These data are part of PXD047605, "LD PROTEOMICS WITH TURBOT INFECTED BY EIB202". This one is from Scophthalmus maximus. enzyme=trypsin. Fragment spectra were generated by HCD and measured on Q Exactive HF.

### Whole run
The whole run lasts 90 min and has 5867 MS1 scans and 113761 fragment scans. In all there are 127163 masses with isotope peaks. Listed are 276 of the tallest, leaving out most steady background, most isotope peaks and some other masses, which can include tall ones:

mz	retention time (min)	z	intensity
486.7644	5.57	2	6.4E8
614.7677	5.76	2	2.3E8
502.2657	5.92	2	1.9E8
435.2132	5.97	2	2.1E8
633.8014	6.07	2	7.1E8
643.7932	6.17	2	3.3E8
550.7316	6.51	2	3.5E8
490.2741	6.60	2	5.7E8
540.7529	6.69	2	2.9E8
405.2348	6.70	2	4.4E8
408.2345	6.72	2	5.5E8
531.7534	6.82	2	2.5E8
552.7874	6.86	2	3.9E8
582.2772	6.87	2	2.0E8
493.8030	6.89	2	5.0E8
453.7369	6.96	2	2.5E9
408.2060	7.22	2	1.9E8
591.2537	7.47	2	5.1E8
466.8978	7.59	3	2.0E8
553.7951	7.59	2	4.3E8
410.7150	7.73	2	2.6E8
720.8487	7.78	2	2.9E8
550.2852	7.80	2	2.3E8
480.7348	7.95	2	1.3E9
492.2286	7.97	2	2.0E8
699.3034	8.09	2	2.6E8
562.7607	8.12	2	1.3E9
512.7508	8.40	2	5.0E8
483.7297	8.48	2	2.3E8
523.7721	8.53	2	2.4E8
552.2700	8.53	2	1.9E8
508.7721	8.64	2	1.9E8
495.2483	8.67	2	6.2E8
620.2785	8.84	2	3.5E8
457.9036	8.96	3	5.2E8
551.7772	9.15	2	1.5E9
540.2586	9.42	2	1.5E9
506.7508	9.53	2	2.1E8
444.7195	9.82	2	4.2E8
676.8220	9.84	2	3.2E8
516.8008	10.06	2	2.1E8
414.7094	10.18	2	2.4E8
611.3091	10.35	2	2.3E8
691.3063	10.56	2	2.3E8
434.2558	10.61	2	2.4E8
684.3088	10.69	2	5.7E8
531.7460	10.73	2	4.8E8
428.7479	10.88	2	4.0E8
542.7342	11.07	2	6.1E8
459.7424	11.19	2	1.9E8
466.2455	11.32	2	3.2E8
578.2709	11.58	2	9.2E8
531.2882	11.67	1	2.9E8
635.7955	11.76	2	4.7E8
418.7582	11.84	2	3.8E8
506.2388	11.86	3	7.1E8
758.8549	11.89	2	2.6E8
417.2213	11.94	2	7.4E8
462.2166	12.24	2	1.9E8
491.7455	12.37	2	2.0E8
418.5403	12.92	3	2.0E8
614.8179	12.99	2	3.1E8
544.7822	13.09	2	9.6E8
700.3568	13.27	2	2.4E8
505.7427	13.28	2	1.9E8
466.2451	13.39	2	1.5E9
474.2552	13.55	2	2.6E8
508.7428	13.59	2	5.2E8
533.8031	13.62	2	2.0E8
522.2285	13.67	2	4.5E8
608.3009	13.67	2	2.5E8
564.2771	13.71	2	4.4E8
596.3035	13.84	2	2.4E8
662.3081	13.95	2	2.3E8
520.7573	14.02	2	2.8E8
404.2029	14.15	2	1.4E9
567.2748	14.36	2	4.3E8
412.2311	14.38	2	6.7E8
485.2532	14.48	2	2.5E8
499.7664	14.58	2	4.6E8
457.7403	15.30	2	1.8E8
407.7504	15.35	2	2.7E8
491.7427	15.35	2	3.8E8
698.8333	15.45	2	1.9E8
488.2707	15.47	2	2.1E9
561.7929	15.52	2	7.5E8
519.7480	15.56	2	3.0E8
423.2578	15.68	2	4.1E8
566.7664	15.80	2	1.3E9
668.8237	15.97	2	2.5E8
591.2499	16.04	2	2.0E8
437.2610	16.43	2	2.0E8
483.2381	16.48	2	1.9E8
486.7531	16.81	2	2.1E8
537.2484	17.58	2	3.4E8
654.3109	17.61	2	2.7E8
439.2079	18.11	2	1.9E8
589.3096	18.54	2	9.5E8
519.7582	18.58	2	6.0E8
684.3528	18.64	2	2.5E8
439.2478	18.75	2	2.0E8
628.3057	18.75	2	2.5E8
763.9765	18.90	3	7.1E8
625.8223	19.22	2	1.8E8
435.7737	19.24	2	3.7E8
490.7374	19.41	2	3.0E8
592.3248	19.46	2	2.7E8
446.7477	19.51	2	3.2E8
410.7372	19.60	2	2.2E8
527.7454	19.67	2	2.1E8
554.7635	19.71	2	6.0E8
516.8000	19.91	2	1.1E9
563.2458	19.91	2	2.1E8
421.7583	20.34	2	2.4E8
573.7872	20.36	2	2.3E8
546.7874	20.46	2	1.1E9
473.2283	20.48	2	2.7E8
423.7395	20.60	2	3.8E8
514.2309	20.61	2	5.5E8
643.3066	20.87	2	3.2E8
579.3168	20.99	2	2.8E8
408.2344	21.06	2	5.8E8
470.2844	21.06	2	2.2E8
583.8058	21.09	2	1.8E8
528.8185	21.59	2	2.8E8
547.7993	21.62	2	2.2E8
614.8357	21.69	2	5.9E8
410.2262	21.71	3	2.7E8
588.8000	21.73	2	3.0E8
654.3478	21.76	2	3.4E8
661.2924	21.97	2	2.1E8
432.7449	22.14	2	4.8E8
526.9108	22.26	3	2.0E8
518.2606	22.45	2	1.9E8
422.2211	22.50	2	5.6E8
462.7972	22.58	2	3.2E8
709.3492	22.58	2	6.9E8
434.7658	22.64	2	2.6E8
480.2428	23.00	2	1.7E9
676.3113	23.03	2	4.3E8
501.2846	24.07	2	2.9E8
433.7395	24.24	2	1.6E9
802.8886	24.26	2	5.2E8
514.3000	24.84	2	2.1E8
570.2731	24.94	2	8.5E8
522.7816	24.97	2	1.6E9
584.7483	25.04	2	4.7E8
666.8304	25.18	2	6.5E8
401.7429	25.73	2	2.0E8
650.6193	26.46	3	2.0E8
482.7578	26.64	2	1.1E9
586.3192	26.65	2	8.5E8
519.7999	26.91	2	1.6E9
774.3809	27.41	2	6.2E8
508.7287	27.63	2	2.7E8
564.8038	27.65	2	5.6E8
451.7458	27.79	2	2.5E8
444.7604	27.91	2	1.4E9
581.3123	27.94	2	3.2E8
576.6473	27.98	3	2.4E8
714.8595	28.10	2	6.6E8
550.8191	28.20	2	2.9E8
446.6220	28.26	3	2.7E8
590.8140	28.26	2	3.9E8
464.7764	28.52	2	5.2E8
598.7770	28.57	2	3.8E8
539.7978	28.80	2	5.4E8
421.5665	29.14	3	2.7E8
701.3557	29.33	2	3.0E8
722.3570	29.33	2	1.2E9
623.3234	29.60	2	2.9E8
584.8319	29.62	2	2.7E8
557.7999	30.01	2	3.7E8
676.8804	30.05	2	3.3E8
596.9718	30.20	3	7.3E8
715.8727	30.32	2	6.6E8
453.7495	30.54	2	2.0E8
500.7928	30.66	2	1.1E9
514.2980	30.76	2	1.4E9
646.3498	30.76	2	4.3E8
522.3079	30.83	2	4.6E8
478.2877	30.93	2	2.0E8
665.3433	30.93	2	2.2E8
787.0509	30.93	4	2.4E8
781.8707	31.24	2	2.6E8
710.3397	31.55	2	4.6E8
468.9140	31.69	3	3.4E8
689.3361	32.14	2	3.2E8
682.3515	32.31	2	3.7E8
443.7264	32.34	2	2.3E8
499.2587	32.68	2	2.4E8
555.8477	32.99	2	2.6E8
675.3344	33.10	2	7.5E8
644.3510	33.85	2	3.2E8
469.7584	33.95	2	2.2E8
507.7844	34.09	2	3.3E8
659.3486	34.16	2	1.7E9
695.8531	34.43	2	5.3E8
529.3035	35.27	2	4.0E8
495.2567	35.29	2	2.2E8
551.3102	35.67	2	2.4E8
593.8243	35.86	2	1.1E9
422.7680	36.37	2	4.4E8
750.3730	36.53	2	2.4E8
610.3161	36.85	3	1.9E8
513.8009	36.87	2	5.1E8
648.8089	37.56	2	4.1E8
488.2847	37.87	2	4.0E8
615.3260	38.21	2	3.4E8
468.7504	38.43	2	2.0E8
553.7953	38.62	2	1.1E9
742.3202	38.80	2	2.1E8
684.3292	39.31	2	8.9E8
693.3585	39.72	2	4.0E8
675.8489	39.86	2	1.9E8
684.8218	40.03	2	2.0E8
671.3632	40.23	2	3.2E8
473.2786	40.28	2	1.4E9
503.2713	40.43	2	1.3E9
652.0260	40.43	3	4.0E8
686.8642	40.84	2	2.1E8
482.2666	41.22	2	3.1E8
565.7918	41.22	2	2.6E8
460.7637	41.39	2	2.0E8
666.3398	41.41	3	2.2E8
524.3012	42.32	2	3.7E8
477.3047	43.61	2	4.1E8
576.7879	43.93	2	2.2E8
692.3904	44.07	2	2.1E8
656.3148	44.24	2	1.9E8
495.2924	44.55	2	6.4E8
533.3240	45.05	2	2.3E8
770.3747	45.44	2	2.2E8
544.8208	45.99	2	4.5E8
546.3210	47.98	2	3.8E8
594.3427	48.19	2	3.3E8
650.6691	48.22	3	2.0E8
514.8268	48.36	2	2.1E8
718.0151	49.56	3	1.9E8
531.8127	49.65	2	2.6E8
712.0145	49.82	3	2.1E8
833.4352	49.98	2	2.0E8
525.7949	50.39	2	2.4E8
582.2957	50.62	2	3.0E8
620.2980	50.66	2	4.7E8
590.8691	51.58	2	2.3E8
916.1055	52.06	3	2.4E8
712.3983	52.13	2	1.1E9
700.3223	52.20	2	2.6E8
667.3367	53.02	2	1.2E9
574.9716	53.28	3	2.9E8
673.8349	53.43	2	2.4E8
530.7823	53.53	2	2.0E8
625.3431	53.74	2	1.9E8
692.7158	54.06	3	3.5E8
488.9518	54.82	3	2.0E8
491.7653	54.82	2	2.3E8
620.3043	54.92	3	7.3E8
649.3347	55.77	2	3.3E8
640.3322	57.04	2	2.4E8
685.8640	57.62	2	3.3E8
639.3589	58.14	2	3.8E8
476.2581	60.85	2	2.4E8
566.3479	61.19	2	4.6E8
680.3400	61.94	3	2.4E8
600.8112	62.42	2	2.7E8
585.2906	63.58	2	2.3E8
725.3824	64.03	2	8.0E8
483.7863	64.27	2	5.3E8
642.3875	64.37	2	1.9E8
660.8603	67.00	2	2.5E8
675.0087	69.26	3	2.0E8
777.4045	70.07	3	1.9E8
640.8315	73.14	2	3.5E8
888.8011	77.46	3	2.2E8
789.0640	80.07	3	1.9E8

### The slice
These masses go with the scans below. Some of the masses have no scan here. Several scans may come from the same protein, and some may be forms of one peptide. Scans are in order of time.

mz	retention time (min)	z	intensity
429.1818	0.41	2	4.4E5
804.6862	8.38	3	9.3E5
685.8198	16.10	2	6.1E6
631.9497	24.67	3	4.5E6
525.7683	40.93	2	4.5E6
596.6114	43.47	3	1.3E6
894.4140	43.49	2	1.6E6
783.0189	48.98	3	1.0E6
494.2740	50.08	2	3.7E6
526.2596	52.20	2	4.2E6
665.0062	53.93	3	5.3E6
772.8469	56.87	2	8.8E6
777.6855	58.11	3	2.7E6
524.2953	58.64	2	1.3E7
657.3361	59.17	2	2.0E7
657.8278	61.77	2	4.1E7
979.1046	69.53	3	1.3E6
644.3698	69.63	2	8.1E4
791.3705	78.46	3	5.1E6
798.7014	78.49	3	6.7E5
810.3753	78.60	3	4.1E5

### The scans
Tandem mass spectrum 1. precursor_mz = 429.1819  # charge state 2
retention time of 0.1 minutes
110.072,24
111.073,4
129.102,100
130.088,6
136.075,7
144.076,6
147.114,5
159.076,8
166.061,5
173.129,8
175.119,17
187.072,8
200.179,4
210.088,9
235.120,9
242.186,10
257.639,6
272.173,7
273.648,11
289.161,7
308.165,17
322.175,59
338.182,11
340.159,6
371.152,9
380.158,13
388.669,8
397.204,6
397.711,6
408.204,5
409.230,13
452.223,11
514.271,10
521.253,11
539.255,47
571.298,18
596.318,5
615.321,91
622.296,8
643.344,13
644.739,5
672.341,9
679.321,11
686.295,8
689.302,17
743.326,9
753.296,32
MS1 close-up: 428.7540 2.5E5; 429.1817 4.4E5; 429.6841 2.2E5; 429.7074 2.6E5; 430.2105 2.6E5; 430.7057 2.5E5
Labelled peaks:
136.075  imm(Y)
144.076  a2
175.119  y1
338.182  y2
452.223  y3
521.253  y4-H2O
539.255  y4
622.296  y5-CH4SO
679.321  y6-CH4SO
686.295  y5
743.326  y6
Top hit: NGM[Oxidation]SNYR (very high, 99%)
Source protein: Lysozyme C (lys, Q9PU28)
Probably co-isolated: GETGPQGGR/2 at m/z 429.71, with b2 187.072, y3 289.161, y5 514.271, y6 571.298, y7 672.341

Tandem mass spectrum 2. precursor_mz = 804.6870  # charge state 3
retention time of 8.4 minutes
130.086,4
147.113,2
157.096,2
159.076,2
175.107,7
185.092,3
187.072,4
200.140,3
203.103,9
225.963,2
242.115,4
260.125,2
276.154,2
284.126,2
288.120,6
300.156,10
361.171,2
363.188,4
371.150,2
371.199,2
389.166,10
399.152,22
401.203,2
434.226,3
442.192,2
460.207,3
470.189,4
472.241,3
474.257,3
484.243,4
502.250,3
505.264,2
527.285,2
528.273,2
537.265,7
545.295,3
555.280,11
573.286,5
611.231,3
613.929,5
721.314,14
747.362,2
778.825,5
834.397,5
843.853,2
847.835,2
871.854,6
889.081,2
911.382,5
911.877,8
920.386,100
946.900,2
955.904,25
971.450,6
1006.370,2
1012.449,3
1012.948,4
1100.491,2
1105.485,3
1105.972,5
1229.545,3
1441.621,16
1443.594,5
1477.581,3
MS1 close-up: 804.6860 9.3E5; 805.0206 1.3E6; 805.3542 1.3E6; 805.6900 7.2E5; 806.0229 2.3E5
Labelled peaks:
130.086  y1-NH3
147.113  y1
159.076  int TG
175.107  a2
185.092  b2-H2O
187.072  int GE
203.103  b2
242.115  b3-H2O
260.125  b3
276.154  y2
284.126  int PGE
288.120  int TGE
300.156  int GEL
361.171  a4
363.188  y3
371.150  b4-H2O
389.166  b4
399.152  int PGED
401.203  int TGEL
434.226  y4
474.257  a5
484.243  b5-H2O
502.250  b5
505.264  y5
545.295  a6
555.280  b6-H2O
573.286  b6
611.231  int PGEDPD
721.314  y13++
747.362  y7
778.825  y14++
834.397  y8
871.854  y16++
911.382  y17-H2O++
911.877  y17-NH3++
920.386  y17++
946.900  y18-H2O++
955.904  y18++
971.450  b10
1012.449  y19++
1012.948  y19++ isotope
1100.491  y10
1105.485  y21++
1229.545  y11
1441.621  b14
Top hit: TTGELAPGEDPDEEHSNQAASEK (very high, 99%)
Source protein: BAR domain-containing protein (F2P81_011181, A0A6A4ST46)

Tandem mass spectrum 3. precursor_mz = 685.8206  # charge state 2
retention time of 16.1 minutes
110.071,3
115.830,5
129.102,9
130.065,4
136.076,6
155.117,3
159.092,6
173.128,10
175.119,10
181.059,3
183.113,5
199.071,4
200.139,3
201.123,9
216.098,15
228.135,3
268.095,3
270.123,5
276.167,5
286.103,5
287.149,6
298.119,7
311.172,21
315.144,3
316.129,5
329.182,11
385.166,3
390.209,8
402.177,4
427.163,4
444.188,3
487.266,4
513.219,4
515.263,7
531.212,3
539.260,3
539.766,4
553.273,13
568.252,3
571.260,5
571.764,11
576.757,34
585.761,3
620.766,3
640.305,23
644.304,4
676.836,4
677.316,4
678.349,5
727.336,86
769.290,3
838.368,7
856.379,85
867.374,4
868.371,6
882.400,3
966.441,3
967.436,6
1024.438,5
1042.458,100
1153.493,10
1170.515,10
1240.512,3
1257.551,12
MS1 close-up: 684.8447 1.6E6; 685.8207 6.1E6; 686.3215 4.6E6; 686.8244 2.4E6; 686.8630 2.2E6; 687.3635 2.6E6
Labelled peaks:
136.076  imm(Y)
159.092  imm(W)
173.128  a2
175.119  y1
183.113  b2-H2O
201.123  b2
216.098  int SQ
276.167  y2
287.149  int QW-CO
298.119  int WE-H2O
311.172  b3-H2O
315.144  int QW
316.129  int WE
329.182  b3
390.209  y3
402.177  int SQW
444.188  int QWE
487.266  a4
513.219  y8-NH3++
515.263  b4
553.273  y4
576.757  y9-H2O++
585.761  y9++
620.766  y10-NH3++
640.305  y5
644.304  b5
727.336  y6
838.368  y7-H2O
856.379  y7
1042.458  y8
1153.493  y9-NH3
1170.515  y9
1240.512  y10-NH3
1257.551  y10
Top hit: LSQWESSYNTR (very high, 99%)
Source protein: Lysozyme C (lys, Q9PU28)

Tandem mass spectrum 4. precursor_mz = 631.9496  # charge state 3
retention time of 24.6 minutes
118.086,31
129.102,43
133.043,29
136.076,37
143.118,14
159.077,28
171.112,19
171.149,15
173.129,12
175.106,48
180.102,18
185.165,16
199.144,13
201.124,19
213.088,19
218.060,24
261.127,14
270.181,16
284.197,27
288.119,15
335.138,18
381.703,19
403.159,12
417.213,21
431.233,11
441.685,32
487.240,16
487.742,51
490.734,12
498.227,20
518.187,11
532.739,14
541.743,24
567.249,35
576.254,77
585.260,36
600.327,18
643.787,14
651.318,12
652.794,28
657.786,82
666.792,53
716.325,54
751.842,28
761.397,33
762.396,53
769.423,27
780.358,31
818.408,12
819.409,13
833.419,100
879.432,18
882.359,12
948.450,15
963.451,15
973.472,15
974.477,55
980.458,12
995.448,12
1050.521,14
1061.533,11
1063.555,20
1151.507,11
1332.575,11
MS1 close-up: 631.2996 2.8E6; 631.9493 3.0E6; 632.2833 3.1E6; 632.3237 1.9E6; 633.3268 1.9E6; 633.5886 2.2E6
Labelled peaks:
118.086  y1
133.043  imm(C(cam))
136.076  imm(Y)
175.106  y2
335.138  y3
441.685  b7++
498.227  b8++
532.739  b9-H2O++
541.743  b9++
576.254  b10-H2O++
585.260  b10++
657.786  b11-H2O++
666.792  b11++
716.325  b12++
751.842  b13++
780.358  b14++
882.359  b7
995.448  b8
1151.507  b10-H2O
1332.575  b11
Top hit: RHC[Carbamidomethyl]QGQDLSSYVAGC[Carbamidomethyl]GV (very high, 99%)
Source protein: Lysozyme C (lys, Q9PU28)
Probably co-isolated: AVLM[Oxidation]PM[Oxidation]VESVR/2 at m/z 632.33, with b2 171.112, b3 284.197, b4 431.233, y7 833.419, y8 980.458

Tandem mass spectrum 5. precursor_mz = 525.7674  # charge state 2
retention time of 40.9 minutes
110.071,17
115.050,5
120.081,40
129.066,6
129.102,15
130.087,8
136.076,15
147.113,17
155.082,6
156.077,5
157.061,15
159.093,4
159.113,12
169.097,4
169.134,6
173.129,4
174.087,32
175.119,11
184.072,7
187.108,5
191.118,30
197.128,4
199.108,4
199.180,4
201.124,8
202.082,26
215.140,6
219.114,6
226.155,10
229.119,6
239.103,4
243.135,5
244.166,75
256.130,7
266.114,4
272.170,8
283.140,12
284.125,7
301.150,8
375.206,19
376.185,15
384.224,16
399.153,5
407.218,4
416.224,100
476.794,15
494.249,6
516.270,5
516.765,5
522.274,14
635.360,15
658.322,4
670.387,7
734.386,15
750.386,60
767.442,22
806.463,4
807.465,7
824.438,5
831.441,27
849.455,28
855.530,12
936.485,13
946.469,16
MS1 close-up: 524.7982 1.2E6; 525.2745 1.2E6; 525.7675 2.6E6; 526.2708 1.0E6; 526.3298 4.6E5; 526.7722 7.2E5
Labelled peaks:
120.081  imm(F)
129.102  y1-H2O
130.087  y1-NH3
147.113  y1
159.113  int SV-CO
169.097  int SV-H2O
174.087  a2
184.072  b2-H2O
187.108  int SV
201.124  int DL-CO
202.082  b2
226.155  y2-H2O
229.119  int DL
244.166  y2
283.140  b3-H2O
284.125  b3-NH3
301.150  b3
375.206  y3
376.185  int DLF
399.153  b4-NH3
416.224  y7-H2O++
516.765  parent-H2O++
522.274  y4
635.360  y5
658.322  b6-H2O
750.386  y6
831.441  y7-H2O
849.455  y7
936.485  y8
Top hit: NSVDLFMPK (very high, 99%)
Source protein: Serpin domain-containing protein (F2P81_023823, A0A6A4RMV6)

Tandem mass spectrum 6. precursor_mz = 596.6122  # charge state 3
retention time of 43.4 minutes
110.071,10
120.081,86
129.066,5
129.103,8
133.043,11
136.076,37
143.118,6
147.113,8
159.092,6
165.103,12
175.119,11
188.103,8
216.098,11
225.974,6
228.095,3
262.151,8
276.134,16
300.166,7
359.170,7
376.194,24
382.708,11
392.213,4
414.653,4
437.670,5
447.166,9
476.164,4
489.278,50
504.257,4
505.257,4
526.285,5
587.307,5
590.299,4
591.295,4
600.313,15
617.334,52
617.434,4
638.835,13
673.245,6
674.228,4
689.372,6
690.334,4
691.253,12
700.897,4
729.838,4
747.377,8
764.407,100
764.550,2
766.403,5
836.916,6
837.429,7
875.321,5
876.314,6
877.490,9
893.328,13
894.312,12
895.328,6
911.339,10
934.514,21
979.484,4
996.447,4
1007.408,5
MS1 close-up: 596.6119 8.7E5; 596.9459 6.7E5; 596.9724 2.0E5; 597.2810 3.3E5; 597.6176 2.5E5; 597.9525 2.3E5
Labelled peaks:
120.081  imm(F)
136.076  imm(Y)
175.119  y1
188.103  a2
216.098  b2
262.151  y2
276.134  int FQ
300.166  y5-H2O++
359.170  y3-NH3
376.194  y3
382.708  y6++
489.278  y4
600.313  y5-NH3
617.334  y5
673.245  b7-H2O
674.228  b7-NH3
691.253  b7
747.377  y6-NH3
764.407  y6
877.490  y7
893.328  b9-H2O
894.312  b9-NH3
911.339  b9
934.514  y8
Top hit: NTDGSTDYGIFQINSR (very high, 99%)
Source protein: Lysozyme C (lys, Q9PU28)

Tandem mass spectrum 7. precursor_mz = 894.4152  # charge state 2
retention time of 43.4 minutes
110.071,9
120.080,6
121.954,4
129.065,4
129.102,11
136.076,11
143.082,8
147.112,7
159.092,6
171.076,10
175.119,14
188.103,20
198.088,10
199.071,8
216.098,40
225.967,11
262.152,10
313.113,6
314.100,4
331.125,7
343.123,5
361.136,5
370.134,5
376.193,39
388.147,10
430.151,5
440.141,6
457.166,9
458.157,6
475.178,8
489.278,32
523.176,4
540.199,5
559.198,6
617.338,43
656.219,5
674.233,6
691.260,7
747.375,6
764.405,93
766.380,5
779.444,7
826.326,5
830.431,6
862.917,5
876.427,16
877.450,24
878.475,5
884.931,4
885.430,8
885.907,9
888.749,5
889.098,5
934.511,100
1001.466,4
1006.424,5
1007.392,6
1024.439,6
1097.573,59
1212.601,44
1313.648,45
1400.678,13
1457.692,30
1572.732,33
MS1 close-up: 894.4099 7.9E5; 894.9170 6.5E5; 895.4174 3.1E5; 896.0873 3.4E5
The same neutral mass as scan 6, at another charge and at about the same time. The peaks in common include scan 6's b2, y1, y2, y3, y4, y5, y6 and y8.
Labelled peaks:
120.080  imm(F)
136.076  imm(Y)
175.119  y1
188.103  a2
198.088  b2-H2O
199.071  b2-NH3
216.098  b2
262.152  y2
313.113  b3-H2O
314.100  b3-NH3
331.125  b3
361.136  int TDGS
370.134  b4-H2O
376.193  y3
388.147  b4
457.166  b5-H2O
475.178  b5
489.278  y4
559.198  b6-NH3
617.338  y5
674.233  b7-NH3
747.375  y6-NH3
764.405  y6
885.907  parent-NH3++
934.511  y8
1007.392  b10-NH3
1097.573  y9
1212.601  y10
1313.648  y11
1400.678  y12
1457.692  y13
1572.732  y14
Top hit: NTDGSTDYGIFQINSR (very high, 99%)
Source protein: Lysozyme C (lys, Q9PU28)

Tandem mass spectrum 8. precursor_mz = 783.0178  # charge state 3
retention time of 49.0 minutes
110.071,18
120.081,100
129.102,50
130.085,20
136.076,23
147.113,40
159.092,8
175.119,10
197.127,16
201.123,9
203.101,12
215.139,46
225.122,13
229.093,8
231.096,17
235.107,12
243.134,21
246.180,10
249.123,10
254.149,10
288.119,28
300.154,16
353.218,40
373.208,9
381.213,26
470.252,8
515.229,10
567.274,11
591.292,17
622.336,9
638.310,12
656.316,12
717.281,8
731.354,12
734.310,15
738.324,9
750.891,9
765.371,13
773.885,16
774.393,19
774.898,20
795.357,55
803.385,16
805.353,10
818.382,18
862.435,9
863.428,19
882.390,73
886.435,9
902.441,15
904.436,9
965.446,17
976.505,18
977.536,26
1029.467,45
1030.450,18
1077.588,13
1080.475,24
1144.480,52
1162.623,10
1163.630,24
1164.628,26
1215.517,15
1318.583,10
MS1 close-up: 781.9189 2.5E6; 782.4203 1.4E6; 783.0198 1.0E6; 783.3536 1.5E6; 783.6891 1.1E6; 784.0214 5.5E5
Labelled peaks:
120.081  imm(F)
129.102  y1-H2O
130.085  y1-NH3
147.113  y1
215.139  a2
225.122  b2-H2O
229.093  int NN
235.107  int FS
243.134  b2
246.180  y2
249.123  int FT
300.154  b3
381.213  b4-H2O
470.252  b5
515.229  y9++
567.274  b6-H2O
591.292  y5
638.310  b7-H2O
656.316  b7
731.354  y7-CH4SO
738.324  y6
795.357  y7
803.385  b8
818.382  y8-CH4SO
882.390  y8
886.435  b9-H2O
904.436  b9
1029.467  y9
1080.475  y10-CH4SO
1144.480  y10
1215.517  y11
1318.583  b13
Top hit: ELGVADAFTNNADFSGM[Oxidation]SEEVK (very high, 99%)
Source protein: Serpin domain-containing protein (F2P81_023823, A0A6A4RMV6)

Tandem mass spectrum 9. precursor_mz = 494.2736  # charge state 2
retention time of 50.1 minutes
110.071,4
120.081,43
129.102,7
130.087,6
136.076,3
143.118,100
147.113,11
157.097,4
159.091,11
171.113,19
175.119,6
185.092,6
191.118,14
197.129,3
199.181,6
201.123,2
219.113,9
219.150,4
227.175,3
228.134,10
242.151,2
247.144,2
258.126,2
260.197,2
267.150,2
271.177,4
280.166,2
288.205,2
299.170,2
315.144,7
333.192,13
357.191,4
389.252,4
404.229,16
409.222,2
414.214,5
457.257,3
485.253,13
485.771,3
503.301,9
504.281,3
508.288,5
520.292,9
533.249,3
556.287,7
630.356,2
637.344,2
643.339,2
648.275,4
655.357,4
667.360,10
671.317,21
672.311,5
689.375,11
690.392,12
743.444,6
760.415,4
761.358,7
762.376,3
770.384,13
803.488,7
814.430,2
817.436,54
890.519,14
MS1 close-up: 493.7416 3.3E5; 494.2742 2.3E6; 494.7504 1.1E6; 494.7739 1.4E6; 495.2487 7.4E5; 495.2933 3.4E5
Labelled peaks:
129.102  y1-H2O
130.087  y1-NH3
143.118  a2
147.113  y1
159.091  imm(W)
171.113  b2
228.134  b3
242.151  int IGA
258.126  int AW
271.177  a4
299.170  b4
315.144  int GAW
333.192  y2
357.191  int AWV
404.229  y3
409.222  y7++
414.214  int GAWV
457.257  a5
485.253  b5
503.301  y4
637.344  b7-H2O
655.357  b7
689.375  y5
760.415  y6
817.436  y7
Top hit: GIGAWVAWK (very high, 99%)
Source protein: Lysozyme C (lys, Q9PU28)

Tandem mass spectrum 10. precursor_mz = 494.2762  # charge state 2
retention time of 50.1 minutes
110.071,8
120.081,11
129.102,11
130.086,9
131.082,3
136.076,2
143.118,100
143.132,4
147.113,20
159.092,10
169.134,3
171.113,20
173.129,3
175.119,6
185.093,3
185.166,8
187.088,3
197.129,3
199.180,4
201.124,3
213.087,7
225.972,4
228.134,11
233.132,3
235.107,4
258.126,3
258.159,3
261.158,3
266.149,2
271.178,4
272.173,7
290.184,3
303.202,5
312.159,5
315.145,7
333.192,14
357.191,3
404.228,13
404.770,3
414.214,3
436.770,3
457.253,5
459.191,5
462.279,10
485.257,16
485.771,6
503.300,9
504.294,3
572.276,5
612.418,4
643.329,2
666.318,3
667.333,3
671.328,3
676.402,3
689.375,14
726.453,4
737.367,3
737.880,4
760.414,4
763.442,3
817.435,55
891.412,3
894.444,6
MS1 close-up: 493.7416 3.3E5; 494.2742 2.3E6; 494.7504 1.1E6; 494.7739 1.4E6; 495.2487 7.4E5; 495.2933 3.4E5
The same precursor as scan 9 and at about the same time. Shared peaks include scan 9's b3, y1, y2, y3, y4, y5, y6 and y7.
Labelled peaks:
129.102  y1-H2O
130.086  y1-NH3
143.118  a2
147.113  y1
159.092  imm(W)
171.113  b2
228.134  b3
258.126  int AW
315.145  int GAW
333.192  y2
357.191  int AWV
404.228  y3
414.214  int GAWV
457.253  y8-NH3++
503.300  y4
689.375  y5
760.414  y6
817.435  y7
Top hit: GIGAWVAWK (very high, 99%)
Source protein: Lysozyme C (lys, Q9PU28)

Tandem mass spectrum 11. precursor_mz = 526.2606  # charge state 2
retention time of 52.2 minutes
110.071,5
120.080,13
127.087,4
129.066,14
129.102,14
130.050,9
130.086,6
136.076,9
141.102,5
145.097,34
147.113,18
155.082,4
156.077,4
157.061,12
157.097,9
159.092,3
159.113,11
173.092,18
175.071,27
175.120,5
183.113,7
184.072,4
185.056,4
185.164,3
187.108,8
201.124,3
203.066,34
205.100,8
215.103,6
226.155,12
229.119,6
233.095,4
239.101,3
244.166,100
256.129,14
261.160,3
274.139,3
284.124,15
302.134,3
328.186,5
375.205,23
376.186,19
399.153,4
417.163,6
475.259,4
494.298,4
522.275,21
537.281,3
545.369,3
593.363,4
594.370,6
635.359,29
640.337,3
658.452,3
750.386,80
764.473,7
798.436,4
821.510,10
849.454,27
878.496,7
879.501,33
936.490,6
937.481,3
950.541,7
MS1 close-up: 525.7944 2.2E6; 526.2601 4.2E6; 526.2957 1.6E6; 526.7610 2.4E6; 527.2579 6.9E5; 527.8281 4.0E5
Against scan 5, this peptide measures about 0.99 Da heavier. Recurring here: that scan's y1, y2, y3, y4, y5, y6, y7 and y8. Shifted by that mass: scan 5's b2 to 203.066, b3 to 302.134.
Labelled peaks:
120.080  imm(F)
129.102  y1-H2O
130.086  y1-NH3
147.113  y1
159.113  int SV-CO
175.071  a2
185.056  b2-H2O
187.108  int SV
201.124  int DL-CO
203.066  b2
215.103  int VD
226.155  y2-H2O
229.119  int DL
244.166  y2
261.160  int LF
274.139  a3
284.124  b3-H2O
302.134  b3
328.186  int VDL
375.205  y3
376.186  int DLF
399.153  b4-H2O
417.163  b4
475.259  int VDLF
522.275  y4
635.359  y5
750.386  y6
849.454  y7
936.490  y8
Top hit: N[Deamidated]SVDLFMPK (very high, 99%)
Source protein: Serpin domain-containing protein (F2P81_023823, A0A6A4RMV6)

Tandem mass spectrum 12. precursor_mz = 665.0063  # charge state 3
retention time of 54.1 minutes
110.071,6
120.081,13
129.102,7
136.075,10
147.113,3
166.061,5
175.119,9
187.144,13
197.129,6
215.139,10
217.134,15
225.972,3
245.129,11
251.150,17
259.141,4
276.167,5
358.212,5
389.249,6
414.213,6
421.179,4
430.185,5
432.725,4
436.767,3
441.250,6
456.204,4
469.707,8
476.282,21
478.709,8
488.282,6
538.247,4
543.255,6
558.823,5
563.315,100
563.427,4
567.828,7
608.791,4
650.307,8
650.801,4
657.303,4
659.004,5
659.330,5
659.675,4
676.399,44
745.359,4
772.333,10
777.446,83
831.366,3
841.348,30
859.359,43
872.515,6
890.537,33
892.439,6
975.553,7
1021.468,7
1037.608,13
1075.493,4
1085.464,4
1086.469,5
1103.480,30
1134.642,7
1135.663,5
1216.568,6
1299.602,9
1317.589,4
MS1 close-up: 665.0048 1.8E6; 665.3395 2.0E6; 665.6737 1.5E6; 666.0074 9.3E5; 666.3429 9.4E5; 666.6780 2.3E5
Labelled peaks: none
Top hit: no confident match

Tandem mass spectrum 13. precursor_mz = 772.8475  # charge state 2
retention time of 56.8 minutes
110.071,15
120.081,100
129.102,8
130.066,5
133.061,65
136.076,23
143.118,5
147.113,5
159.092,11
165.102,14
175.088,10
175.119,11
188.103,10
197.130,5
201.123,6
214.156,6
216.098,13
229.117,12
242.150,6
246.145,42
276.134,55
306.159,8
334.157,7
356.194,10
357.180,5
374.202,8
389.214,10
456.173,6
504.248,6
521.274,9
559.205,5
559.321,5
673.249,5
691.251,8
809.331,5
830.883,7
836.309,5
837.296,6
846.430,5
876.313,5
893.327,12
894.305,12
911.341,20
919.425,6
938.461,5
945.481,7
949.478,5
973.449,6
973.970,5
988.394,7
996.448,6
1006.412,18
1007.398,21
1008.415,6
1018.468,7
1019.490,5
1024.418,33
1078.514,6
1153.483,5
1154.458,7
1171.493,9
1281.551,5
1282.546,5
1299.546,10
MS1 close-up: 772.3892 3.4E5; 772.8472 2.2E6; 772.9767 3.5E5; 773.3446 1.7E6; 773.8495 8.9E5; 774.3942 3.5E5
Against scan 6, this peptide measures about 243.13 Da lighter. Recurring here: that scan's b2, b7 and b9. Shifted by that mass: scan 6's y3 to 133.061 (y1 here), y4 to 246.145 (y2 here), y5 to 374.202 (y3 here), y6 to 521.274 (y4 here).
Labelled peaks:
120.081  imm(F)
133.061  y1
136.076  imm(Y)
188.103  a2
214.156  int QI-CO
216.098  b2
229.117  y2-NH3
242.150  int QI
246.145  y2
276.134  int FQ
356.194  y3-H2O
357.180  y3-NH3
374.202  y3
504.248  y4-NH3
521.274  y4
559.205  b6-NH3
673.249  b7-H2O
691.251  b7
836.309  b8-H2O
837.296  b8-NH3
893.327  b9-H2O
894.305  b9-NH3
911.341  b9
1006.412  b10-H2O
1007.398  b10-NH3
1024.418  b10
1153.483  b11-H2O
1154.458  b11-NH3
1171.493  b11
1281.551  b12-H2O
1282.546  b12-H2O isotope
1299.546  b12
Top hit: NTDGSTDYGIFQIN (very high, 99%)
Source protein: Lysozyme C (lys, Q9PU28)

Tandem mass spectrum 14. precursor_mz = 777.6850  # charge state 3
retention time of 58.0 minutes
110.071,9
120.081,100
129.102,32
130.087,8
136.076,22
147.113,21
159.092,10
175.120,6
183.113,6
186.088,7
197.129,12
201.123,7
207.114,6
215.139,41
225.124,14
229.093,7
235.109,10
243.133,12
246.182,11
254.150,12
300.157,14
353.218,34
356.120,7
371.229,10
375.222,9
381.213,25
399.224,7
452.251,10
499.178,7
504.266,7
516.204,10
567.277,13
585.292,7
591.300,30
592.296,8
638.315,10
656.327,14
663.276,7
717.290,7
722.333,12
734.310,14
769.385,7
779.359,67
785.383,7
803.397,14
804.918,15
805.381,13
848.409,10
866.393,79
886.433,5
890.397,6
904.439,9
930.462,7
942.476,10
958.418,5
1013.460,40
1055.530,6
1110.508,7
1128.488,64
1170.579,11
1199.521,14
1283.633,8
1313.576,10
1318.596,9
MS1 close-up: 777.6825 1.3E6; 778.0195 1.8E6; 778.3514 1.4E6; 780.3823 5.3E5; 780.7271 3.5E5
Against scan 8, the neutral mass is about 16.00 Da lighter. The peaks in common include scan 8's b3, b7, b8, b9, b13, y1, y2 and y5. Moved by the same mass: that scan's y6 to 722.333, y7 to 779.359, y8 to 866.393, y9 to 1013.460, y10 to 1128.488.
Labelled peaks:
120.081  imm(F)
129.102  y1-H2O
130.087  y1-NH3
147.113  y1
186.088  int NA
207.114  int FS-CO
215.139  a2
225.124  b2-H2O
229.093  int NN
235.109  int FS
243.133  b2
246.182  y2
300.157  b3
371.229  a4
375.222  y3
381.213  b4-H2O
399.224  b4
452.251  b5-H2O
504.266  y4
567.277  b6-H2O
585.292  b6
591.300  y5
638.315  b7-H2O
656.327  b7
722.333  y6
779.359  y7
785.383  b8-H2O
803.397  b8
866.393  y8
886.433  b9-H2O
904.439  b9
958.418  y18-NH3++
1013.460  y9
1128.488  y10
1199.521  y11
1313.576  y12
1318.596  b13
Top hit: ELGVADAFTNNADFSGMSEEVK (very high, 99%)
Source protein: Serpin domain-containing protein (F2P81_023823, A0A6A4RMV6)

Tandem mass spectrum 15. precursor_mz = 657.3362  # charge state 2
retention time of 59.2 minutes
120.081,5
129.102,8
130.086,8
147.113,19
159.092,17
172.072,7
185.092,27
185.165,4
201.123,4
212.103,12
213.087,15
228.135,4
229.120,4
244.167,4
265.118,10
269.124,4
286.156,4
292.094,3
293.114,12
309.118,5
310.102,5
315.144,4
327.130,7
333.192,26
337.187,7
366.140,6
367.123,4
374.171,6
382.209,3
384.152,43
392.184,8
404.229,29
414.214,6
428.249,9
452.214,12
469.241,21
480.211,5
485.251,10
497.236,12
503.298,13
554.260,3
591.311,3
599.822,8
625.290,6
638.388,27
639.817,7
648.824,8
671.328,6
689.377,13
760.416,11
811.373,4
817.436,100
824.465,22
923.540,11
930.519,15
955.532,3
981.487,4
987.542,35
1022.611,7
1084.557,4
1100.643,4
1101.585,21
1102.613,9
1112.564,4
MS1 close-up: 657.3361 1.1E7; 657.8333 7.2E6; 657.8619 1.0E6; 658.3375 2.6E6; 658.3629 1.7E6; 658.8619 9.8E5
Against scan 10, the neutral mass is about 326.12 Da heavier. Recurring here: that scan's y1, y2, y3, y4, y5, y6 and y7. Moved by the same mass: that scan's b2 to 497.236 (b5 here), b3 to 554.260 (b6 here).
Labelled peaks:
129.102  y1-H2O
130.086  y1-NH3
147.113  y1
159.092  imm(W)
172.072  int NG
185.092  a2
212.103  int PN
213.087  b2
228.135  int GIG
269.124  int PNG
286.156  int WV
309.118  b3-H2O
310.102  b3-NH3
315.144  int GAW
327.130  b3
333.192  y2
366.140  b4-H2O
367.123  b4-NH3
382.209  int PNGI
384.152  b4
404.229  y3
414.214  int GAWV
469.241  a5
480.211  b5-NH3
497.236  b5
503.298  y4
554.260  b6
591.311  y11-NH3++
599.822  y11++
625.290  b7
648.824  parent-NH3++
689.377  y5
760.416  y6
811.373  b8
817.436  y7
930.519  y8
981.487  b10
987.542  y9
1084.557  y10-NH3
1101.585  y10
Top hit: DPNGIGAWVAWK (very high, 99%)
Source protein: Lysozyme C (lys, Q9PU28)
Probably co-isolated: EYVVWPLPSPK/2 at m/z 657.86, with y2 244.167, b2 293.114, b3 392.184, y4 428.249, y6 638.388, y7 824.465, y8 923.540, y9 1022.611

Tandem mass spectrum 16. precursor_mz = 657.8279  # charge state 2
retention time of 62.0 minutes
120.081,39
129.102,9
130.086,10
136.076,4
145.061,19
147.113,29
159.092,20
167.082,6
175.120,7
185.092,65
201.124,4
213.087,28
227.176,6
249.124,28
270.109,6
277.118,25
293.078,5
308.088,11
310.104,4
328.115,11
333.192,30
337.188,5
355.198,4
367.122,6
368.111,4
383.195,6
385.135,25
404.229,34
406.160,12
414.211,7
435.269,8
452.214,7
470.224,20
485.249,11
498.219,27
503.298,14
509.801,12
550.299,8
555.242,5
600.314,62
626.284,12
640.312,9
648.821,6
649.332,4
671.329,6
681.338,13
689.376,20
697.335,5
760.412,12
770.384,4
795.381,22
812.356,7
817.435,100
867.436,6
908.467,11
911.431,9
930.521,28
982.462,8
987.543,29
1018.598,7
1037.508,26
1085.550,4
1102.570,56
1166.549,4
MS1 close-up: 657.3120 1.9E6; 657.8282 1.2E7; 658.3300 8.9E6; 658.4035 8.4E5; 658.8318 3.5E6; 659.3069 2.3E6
Relative to scan 15, the neutral mass is about 0.98 Da heavier. Recurring here: scan 15's y2, y3, y4, y5, y6, y7, y8 and y9. Shifted by that mass: scan 15's b3 to 328.115, b4 to 385.135, b5 to 498.219, b6 to 555.242, b7 to 626.284.
Labelled peaks:
129.102  y1-H2O
130.086  y1-NH3
147.113  y1
159.092  imm(W)
185.092  a2
213.087  b2
270.109  int PN[Deamidated]G
310.104  b3-H2O
328.115  b3
333.192  y2
367.122  b4-H2O
368.111  b4-NH3
383.195  int PN[Deamidated]GI
385.135  b4
404.229  y3
414.211  int GAWV
470.224  a5
498.219  b5
503.298  y4
555.242  b6
600.314  y11++
626.284  b7
648.821  parent-H2O++
689.376  y5
760.412  y6
812.356  b8
817.435  y7
911.431  b9
930.521  y8
982.462  b10
987.543  y9
1085.550  y10-NH3
1102.570  y10
Top hit: DPN[Deamidated]GIGAWVAWK (very high, 99%)
Source protein: Lysozyme C (lys, Q9PU28)

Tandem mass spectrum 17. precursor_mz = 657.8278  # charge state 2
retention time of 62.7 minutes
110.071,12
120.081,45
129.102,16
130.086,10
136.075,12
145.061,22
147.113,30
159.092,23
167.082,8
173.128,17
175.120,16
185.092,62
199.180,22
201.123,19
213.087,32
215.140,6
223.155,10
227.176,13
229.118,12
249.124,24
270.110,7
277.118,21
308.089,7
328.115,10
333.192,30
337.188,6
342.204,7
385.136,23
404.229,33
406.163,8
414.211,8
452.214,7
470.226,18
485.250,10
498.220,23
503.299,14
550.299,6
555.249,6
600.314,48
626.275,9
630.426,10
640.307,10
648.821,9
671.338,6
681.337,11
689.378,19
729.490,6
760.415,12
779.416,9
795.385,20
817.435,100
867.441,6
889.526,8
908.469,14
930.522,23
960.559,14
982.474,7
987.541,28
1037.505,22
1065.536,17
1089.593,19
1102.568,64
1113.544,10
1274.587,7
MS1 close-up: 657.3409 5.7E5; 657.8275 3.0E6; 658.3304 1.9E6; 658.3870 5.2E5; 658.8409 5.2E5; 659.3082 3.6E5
The same precursor as scan 16. Recurring here: scan 16's y4, y5, y6, y7, y8, y9, y10 and y11++.
Labelled peaks:
129.102  y1-H2O
130.086  y1-NH3
147.113  y1
159.092  imm(W)
185.092  a2
213.087  b2
270.110  int PN[Deamidated]G
328.115  b3
333.192  y2
385.136  b4
404.229  y3
414.211  int GAWV
470.226  a5
498.220  b5
503.299  y4
600.314  y11++
626.275  b7
648.821  parent-H2O++
689.378  y5
760.415  y6
817.435  y7
930.522  y8
987.541  y9
1102.568  y10
Top hit: DPN[Deamidated]GIGAWVAWK (very high, 99%)
Source protein: Lysozyme C (lys, Q9PU28)

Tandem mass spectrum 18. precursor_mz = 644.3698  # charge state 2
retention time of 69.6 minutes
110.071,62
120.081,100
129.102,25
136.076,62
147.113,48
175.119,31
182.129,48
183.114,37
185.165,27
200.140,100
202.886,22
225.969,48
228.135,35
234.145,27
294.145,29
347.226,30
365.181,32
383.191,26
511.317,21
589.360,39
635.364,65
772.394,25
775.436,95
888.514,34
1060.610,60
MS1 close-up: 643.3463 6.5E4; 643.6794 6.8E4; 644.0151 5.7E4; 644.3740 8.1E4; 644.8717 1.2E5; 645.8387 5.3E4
Labelled peaks:
129.102  y1-H2O
147.113  y1
200.140  a2
228.135  b2
234.145  y2
347.226  y3
383.191  b4-NH3
589.360  y5
635.364  parent-H2O++
775.436  y6
888.514  y7
1060.610  y9
Top hit: QVTALWEILSK (very high, 99%)
Source protein: Putative rho guanine nucleotide exchange factor 11 (SMAX5B_010661, A0A2U9B0I1)

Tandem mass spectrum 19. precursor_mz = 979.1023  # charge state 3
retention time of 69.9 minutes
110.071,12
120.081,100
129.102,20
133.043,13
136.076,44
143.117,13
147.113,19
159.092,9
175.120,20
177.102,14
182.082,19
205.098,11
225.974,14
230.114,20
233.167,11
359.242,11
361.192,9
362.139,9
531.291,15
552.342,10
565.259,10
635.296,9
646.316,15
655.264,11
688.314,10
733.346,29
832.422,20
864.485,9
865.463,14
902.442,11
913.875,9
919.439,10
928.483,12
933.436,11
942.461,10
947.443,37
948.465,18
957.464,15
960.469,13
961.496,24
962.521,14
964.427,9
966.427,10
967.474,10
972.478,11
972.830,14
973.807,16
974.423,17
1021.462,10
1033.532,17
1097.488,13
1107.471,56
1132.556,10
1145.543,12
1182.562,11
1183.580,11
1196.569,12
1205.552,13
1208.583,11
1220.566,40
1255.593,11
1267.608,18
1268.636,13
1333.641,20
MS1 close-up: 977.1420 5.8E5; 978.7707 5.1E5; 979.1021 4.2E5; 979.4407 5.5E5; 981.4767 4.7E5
Labelled peaks: none
Top hit: no confident match
Part of the spectrum fits: TQLDTEFGEGNC[Carbamidomethyl]TFILC[Carbamidomethyl]DVSDGDALR/3 at m/z 978.44, with y1 175.120, b2 230.114, y3 359.242, y5 531.291, y6 646.316, b6 688.314, y7 733.346, y8 832.422, y9 947.443, y10 1107.471, y12 1333.641

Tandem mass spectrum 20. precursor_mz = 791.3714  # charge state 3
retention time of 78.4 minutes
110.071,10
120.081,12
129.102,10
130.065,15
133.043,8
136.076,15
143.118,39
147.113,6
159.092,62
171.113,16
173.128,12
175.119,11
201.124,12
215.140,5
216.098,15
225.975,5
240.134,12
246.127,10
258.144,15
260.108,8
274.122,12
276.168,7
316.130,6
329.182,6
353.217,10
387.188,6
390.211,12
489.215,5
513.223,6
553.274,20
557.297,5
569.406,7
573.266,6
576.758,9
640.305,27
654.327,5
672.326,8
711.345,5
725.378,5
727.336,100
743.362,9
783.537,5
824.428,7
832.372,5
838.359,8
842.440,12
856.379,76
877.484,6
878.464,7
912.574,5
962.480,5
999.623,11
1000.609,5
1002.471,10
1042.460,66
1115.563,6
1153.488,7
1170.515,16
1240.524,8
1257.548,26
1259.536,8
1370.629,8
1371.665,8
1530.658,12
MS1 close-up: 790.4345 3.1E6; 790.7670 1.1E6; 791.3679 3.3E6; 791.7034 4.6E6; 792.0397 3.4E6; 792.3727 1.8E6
Relative to scan 3, this peptide measures about 1001.47 Da heavier. Recurring here: that scan's y3, y4, y5, y6, y7, y8, y9 and y10.
Labelled peaks:
133.043  imm(C(cam))
136.076  imm(Y)
143.118  a2
159.092  imm(W)
171.113  b2
173.128  int IS-CO
175.119  y1
201.124  int IS
216.098  int SQ
240.134  b3-H2O
246.127  int C[Carbamidomethyl]L-CO
258.144  b3
260.108  int VC[Carbamidomethyl]
274.122  int C[Carbamidomethyl]L
276.168  y2
316.130  int WE
329.182  int LSQ
353.217  b4-H2O
387.188  int SLAD
390.211  y3
489.215  int C[Carbamidomethyl]LSQ
513.223  y8-NH3++
553.274  y4
557.297  b6
576.758  y9-H2O++
640.305  y5
727.336  y6
743.362  b7
824.428  b8-H2O
838.359  y7-H2O
842.440  b8
856.379  y7
1002.471  b9
1042.460  y8
1115.563  b10
1153.488  y9-NH3
1170.515  y9
1240.524  y10-NH3
1257.548  y10
1370.629  y11
1530.658  y12
Top hit: GISLADWVC[Carbamidomethyl]LSQWESSYNTR (very high, 99%)
Source protein: Lysozyme C (lys, Q9PU28)

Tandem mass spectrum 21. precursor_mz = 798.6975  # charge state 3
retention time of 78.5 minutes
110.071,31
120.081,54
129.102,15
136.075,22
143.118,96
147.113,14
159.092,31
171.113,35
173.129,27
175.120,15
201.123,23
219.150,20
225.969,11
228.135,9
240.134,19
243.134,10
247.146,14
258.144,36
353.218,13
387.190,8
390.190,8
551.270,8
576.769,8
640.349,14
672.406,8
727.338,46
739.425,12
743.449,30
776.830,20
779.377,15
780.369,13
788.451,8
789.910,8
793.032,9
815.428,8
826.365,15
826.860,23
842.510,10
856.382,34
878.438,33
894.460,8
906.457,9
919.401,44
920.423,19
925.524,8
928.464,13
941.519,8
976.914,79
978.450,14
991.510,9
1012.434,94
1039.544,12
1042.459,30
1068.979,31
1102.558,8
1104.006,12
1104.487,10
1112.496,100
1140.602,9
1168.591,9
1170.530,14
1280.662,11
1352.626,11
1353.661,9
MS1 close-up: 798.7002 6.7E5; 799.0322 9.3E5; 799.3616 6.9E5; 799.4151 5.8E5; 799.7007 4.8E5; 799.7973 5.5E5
Labelled peaks: none
Top hit: unidentified

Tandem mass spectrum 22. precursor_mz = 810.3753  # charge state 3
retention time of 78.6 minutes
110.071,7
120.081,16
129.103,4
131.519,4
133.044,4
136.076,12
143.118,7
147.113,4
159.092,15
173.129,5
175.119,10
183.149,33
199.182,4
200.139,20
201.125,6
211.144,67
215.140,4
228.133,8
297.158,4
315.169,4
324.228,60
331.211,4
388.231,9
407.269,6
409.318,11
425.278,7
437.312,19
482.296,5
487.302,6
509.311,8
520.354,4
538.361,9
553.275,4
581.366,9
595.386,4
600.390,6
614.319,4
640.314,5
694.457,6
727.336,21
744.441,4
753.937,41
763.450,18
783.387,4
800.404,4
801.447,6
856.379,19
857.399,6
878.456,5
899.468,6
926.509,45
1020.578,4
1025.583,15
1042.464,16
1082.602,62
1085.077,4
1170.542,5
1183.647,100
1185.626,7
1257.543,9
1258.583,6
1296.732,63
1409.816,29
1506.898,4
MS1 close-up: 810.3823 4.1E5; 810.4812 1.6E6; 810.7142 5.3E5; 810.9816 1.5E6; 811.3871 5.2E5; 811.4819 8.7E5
Relative to scan 20, the neutral mass is about 57.01 Da heavier. Recurring here: that scan's y1, y4, y5, y6, y7, y8 and y10. Moved by the same mass: that scan's b6 to 614.319, b8 to 899.468.
Labelled peaks:
133.044  imm(C(cam))
136.076  imm(Y)
159.092  imm(W)
175.119  y1
200.139  a2
228.133  b2
297.158  b3-H2O
315.169  b3
553.275  y4
614.319  b6
640.314  y5
727.336  y6
800.404  b7
856.379  y7
899.468  b8
1042.464  y8
1257.543  y10
Top hit: [Carbamidomethyl]-GISLADWVC[Carbamidomethyl]LSQWESSYNTR (moderate, 70%)
Source protein: Lysozyme C (lys, Q9PU28), if the peptide is right

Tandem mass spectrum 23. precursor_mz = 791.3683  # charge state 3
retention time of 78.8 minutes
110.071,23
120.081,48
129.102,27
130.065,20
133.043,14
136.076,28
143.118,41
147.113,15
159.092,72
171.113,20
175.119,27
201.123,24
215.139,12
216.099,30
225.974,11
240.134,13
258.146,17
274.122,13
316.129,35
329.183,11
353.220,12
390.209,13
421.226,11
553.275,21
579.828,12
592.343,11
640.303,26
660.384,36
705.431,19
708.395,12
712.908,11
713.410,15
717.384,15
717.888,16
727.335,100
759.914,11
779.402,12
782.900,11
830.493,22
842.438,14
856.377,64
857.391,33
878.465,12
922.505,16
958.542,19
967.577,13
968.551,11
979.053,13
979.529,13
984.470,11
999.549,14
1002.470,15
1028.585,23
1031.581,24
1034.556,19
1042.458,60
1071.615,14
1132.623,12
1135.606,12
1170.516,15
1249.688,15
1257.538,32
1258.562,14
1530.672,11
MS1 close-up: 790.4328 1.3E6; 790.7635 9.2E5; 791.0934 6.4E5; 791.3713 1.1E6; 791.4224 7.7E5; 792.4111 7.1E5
Same precursor as scan 20 and at about the same time. Recurring here: scan 20's y4, y5, y6, y7, y8, y9, y10 and y12.
Labelled peaks:
133.043  imm(C(cam))
136.076  imm(Y)
143.118  a2
159.092  imm(W)
171.113  b2
175.119  y1
201.123  int IS
216.099  int SQ
240.134  b3-H2O
258.146  b3
274.122  int C[Carbamidomethyl]L
316.129  int WE
329.183  int LSQ
353.220  b4-H2O
390.209  y3
553.275  y4
640.303  y5
727.335  y6
842.438  b8
856.377  y7
984.470  b9-H2O
1002.470  b9
1042.458  y8
1170.516  y9
1257.538  y10
1530.672  y12
Top hit: GISLADWVC[Carbamidomethyl]LSQWESSYNTR (very high, 99%)
Source protein: Lysozyme C (lys, Q9PU28)
Probably co-isolated: HLDLLLLNQNQLQGLPAGFLR/3 at m/z 791.79, with b5 592.343, y6 660.384, b6 705.431, y8 830.493, y9 958.542

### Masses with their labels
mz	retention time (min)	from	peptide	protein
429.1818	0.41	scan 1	NGM[Oxidation]SNYR	lys
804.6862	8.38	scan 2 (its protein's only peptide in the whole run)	TTGELAPGEDPDEEHSNQAASEK	BAR domain-containing protein (A0A6A4ST46) (rests on one peptide)
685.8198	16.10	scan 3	LSQWESSYNTR	lys
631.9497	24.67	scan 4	RHC[Carbamidomethyl]QGQDLSSYVAGC[Carbamidomethyl]GV	lys
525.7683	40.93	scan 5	NSVDLFMPK	Serpin domain-containing protein (A0A6A4RMV6)
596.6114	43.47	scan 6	NTDGSTDYGIFQINSR	lys
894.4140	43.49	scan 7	NTDGSTDYGIFQINSR	lys
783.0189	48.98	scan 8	ELGVADAFTNNADFSGM[Oxidation]SEEVK	Serpin domain-containing protein (A0A6A4RMV6)
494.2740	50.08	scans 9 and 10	GIGAWVAWK	lys
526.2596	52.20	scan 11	N[Deamidated]SVDLFMPK	Serpin domain-containing protein (A0A6A4RMV6)
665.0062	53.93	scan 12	not assigned	-
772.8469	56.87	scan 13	NTDGSTDYGIFQIN	lys
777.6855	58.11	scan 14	ELGVADAFTNNADFSGMSEEVK	Serpin domain-containing protein (A0A6A4RMV6)
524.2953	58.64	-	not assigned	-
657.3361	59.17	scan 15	DPNGIGAWVAWK	lys
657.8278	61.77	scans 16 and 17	DPN[Deamidated]GIGAWVAWK	lys
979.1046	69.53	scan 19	not assigned	-
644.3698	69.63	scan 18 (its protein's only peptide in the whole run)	QVTALWEILSK	Putative rho guanine nucleotide exchange factor 11 (A0A2U9B0I1) (rests on one peptide)
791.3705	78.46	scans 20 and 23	GISLADWVC[Carbamidomethyl]LSQWESSYNTR	lys
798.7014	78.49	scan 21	not assigned	-
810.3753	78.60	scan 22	[Carbamidomethyl]-GISLADWVC[Carbamidomethyl]LSQWESSYNTR (uncertain)	lys, if the peptide is right

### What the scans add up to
- Scans 1, 3, 4, 6, 7, 9, 10, 13, 15, 16, 17, 20 and 23: 8 peptides of Lysozyme C (lys, Q9PU28). These scans cover residues 30-56, 61-76 and 115-143 of its 143 residues. Scan 22 may belong here too.
- Scans 5, 8, 11 and 14: 2 peptides of Serpin domain-containing protein (F2P81_023823, A0A6A4RMV6). These scans cover residues 426-434 and 449-470 of its 538 residues.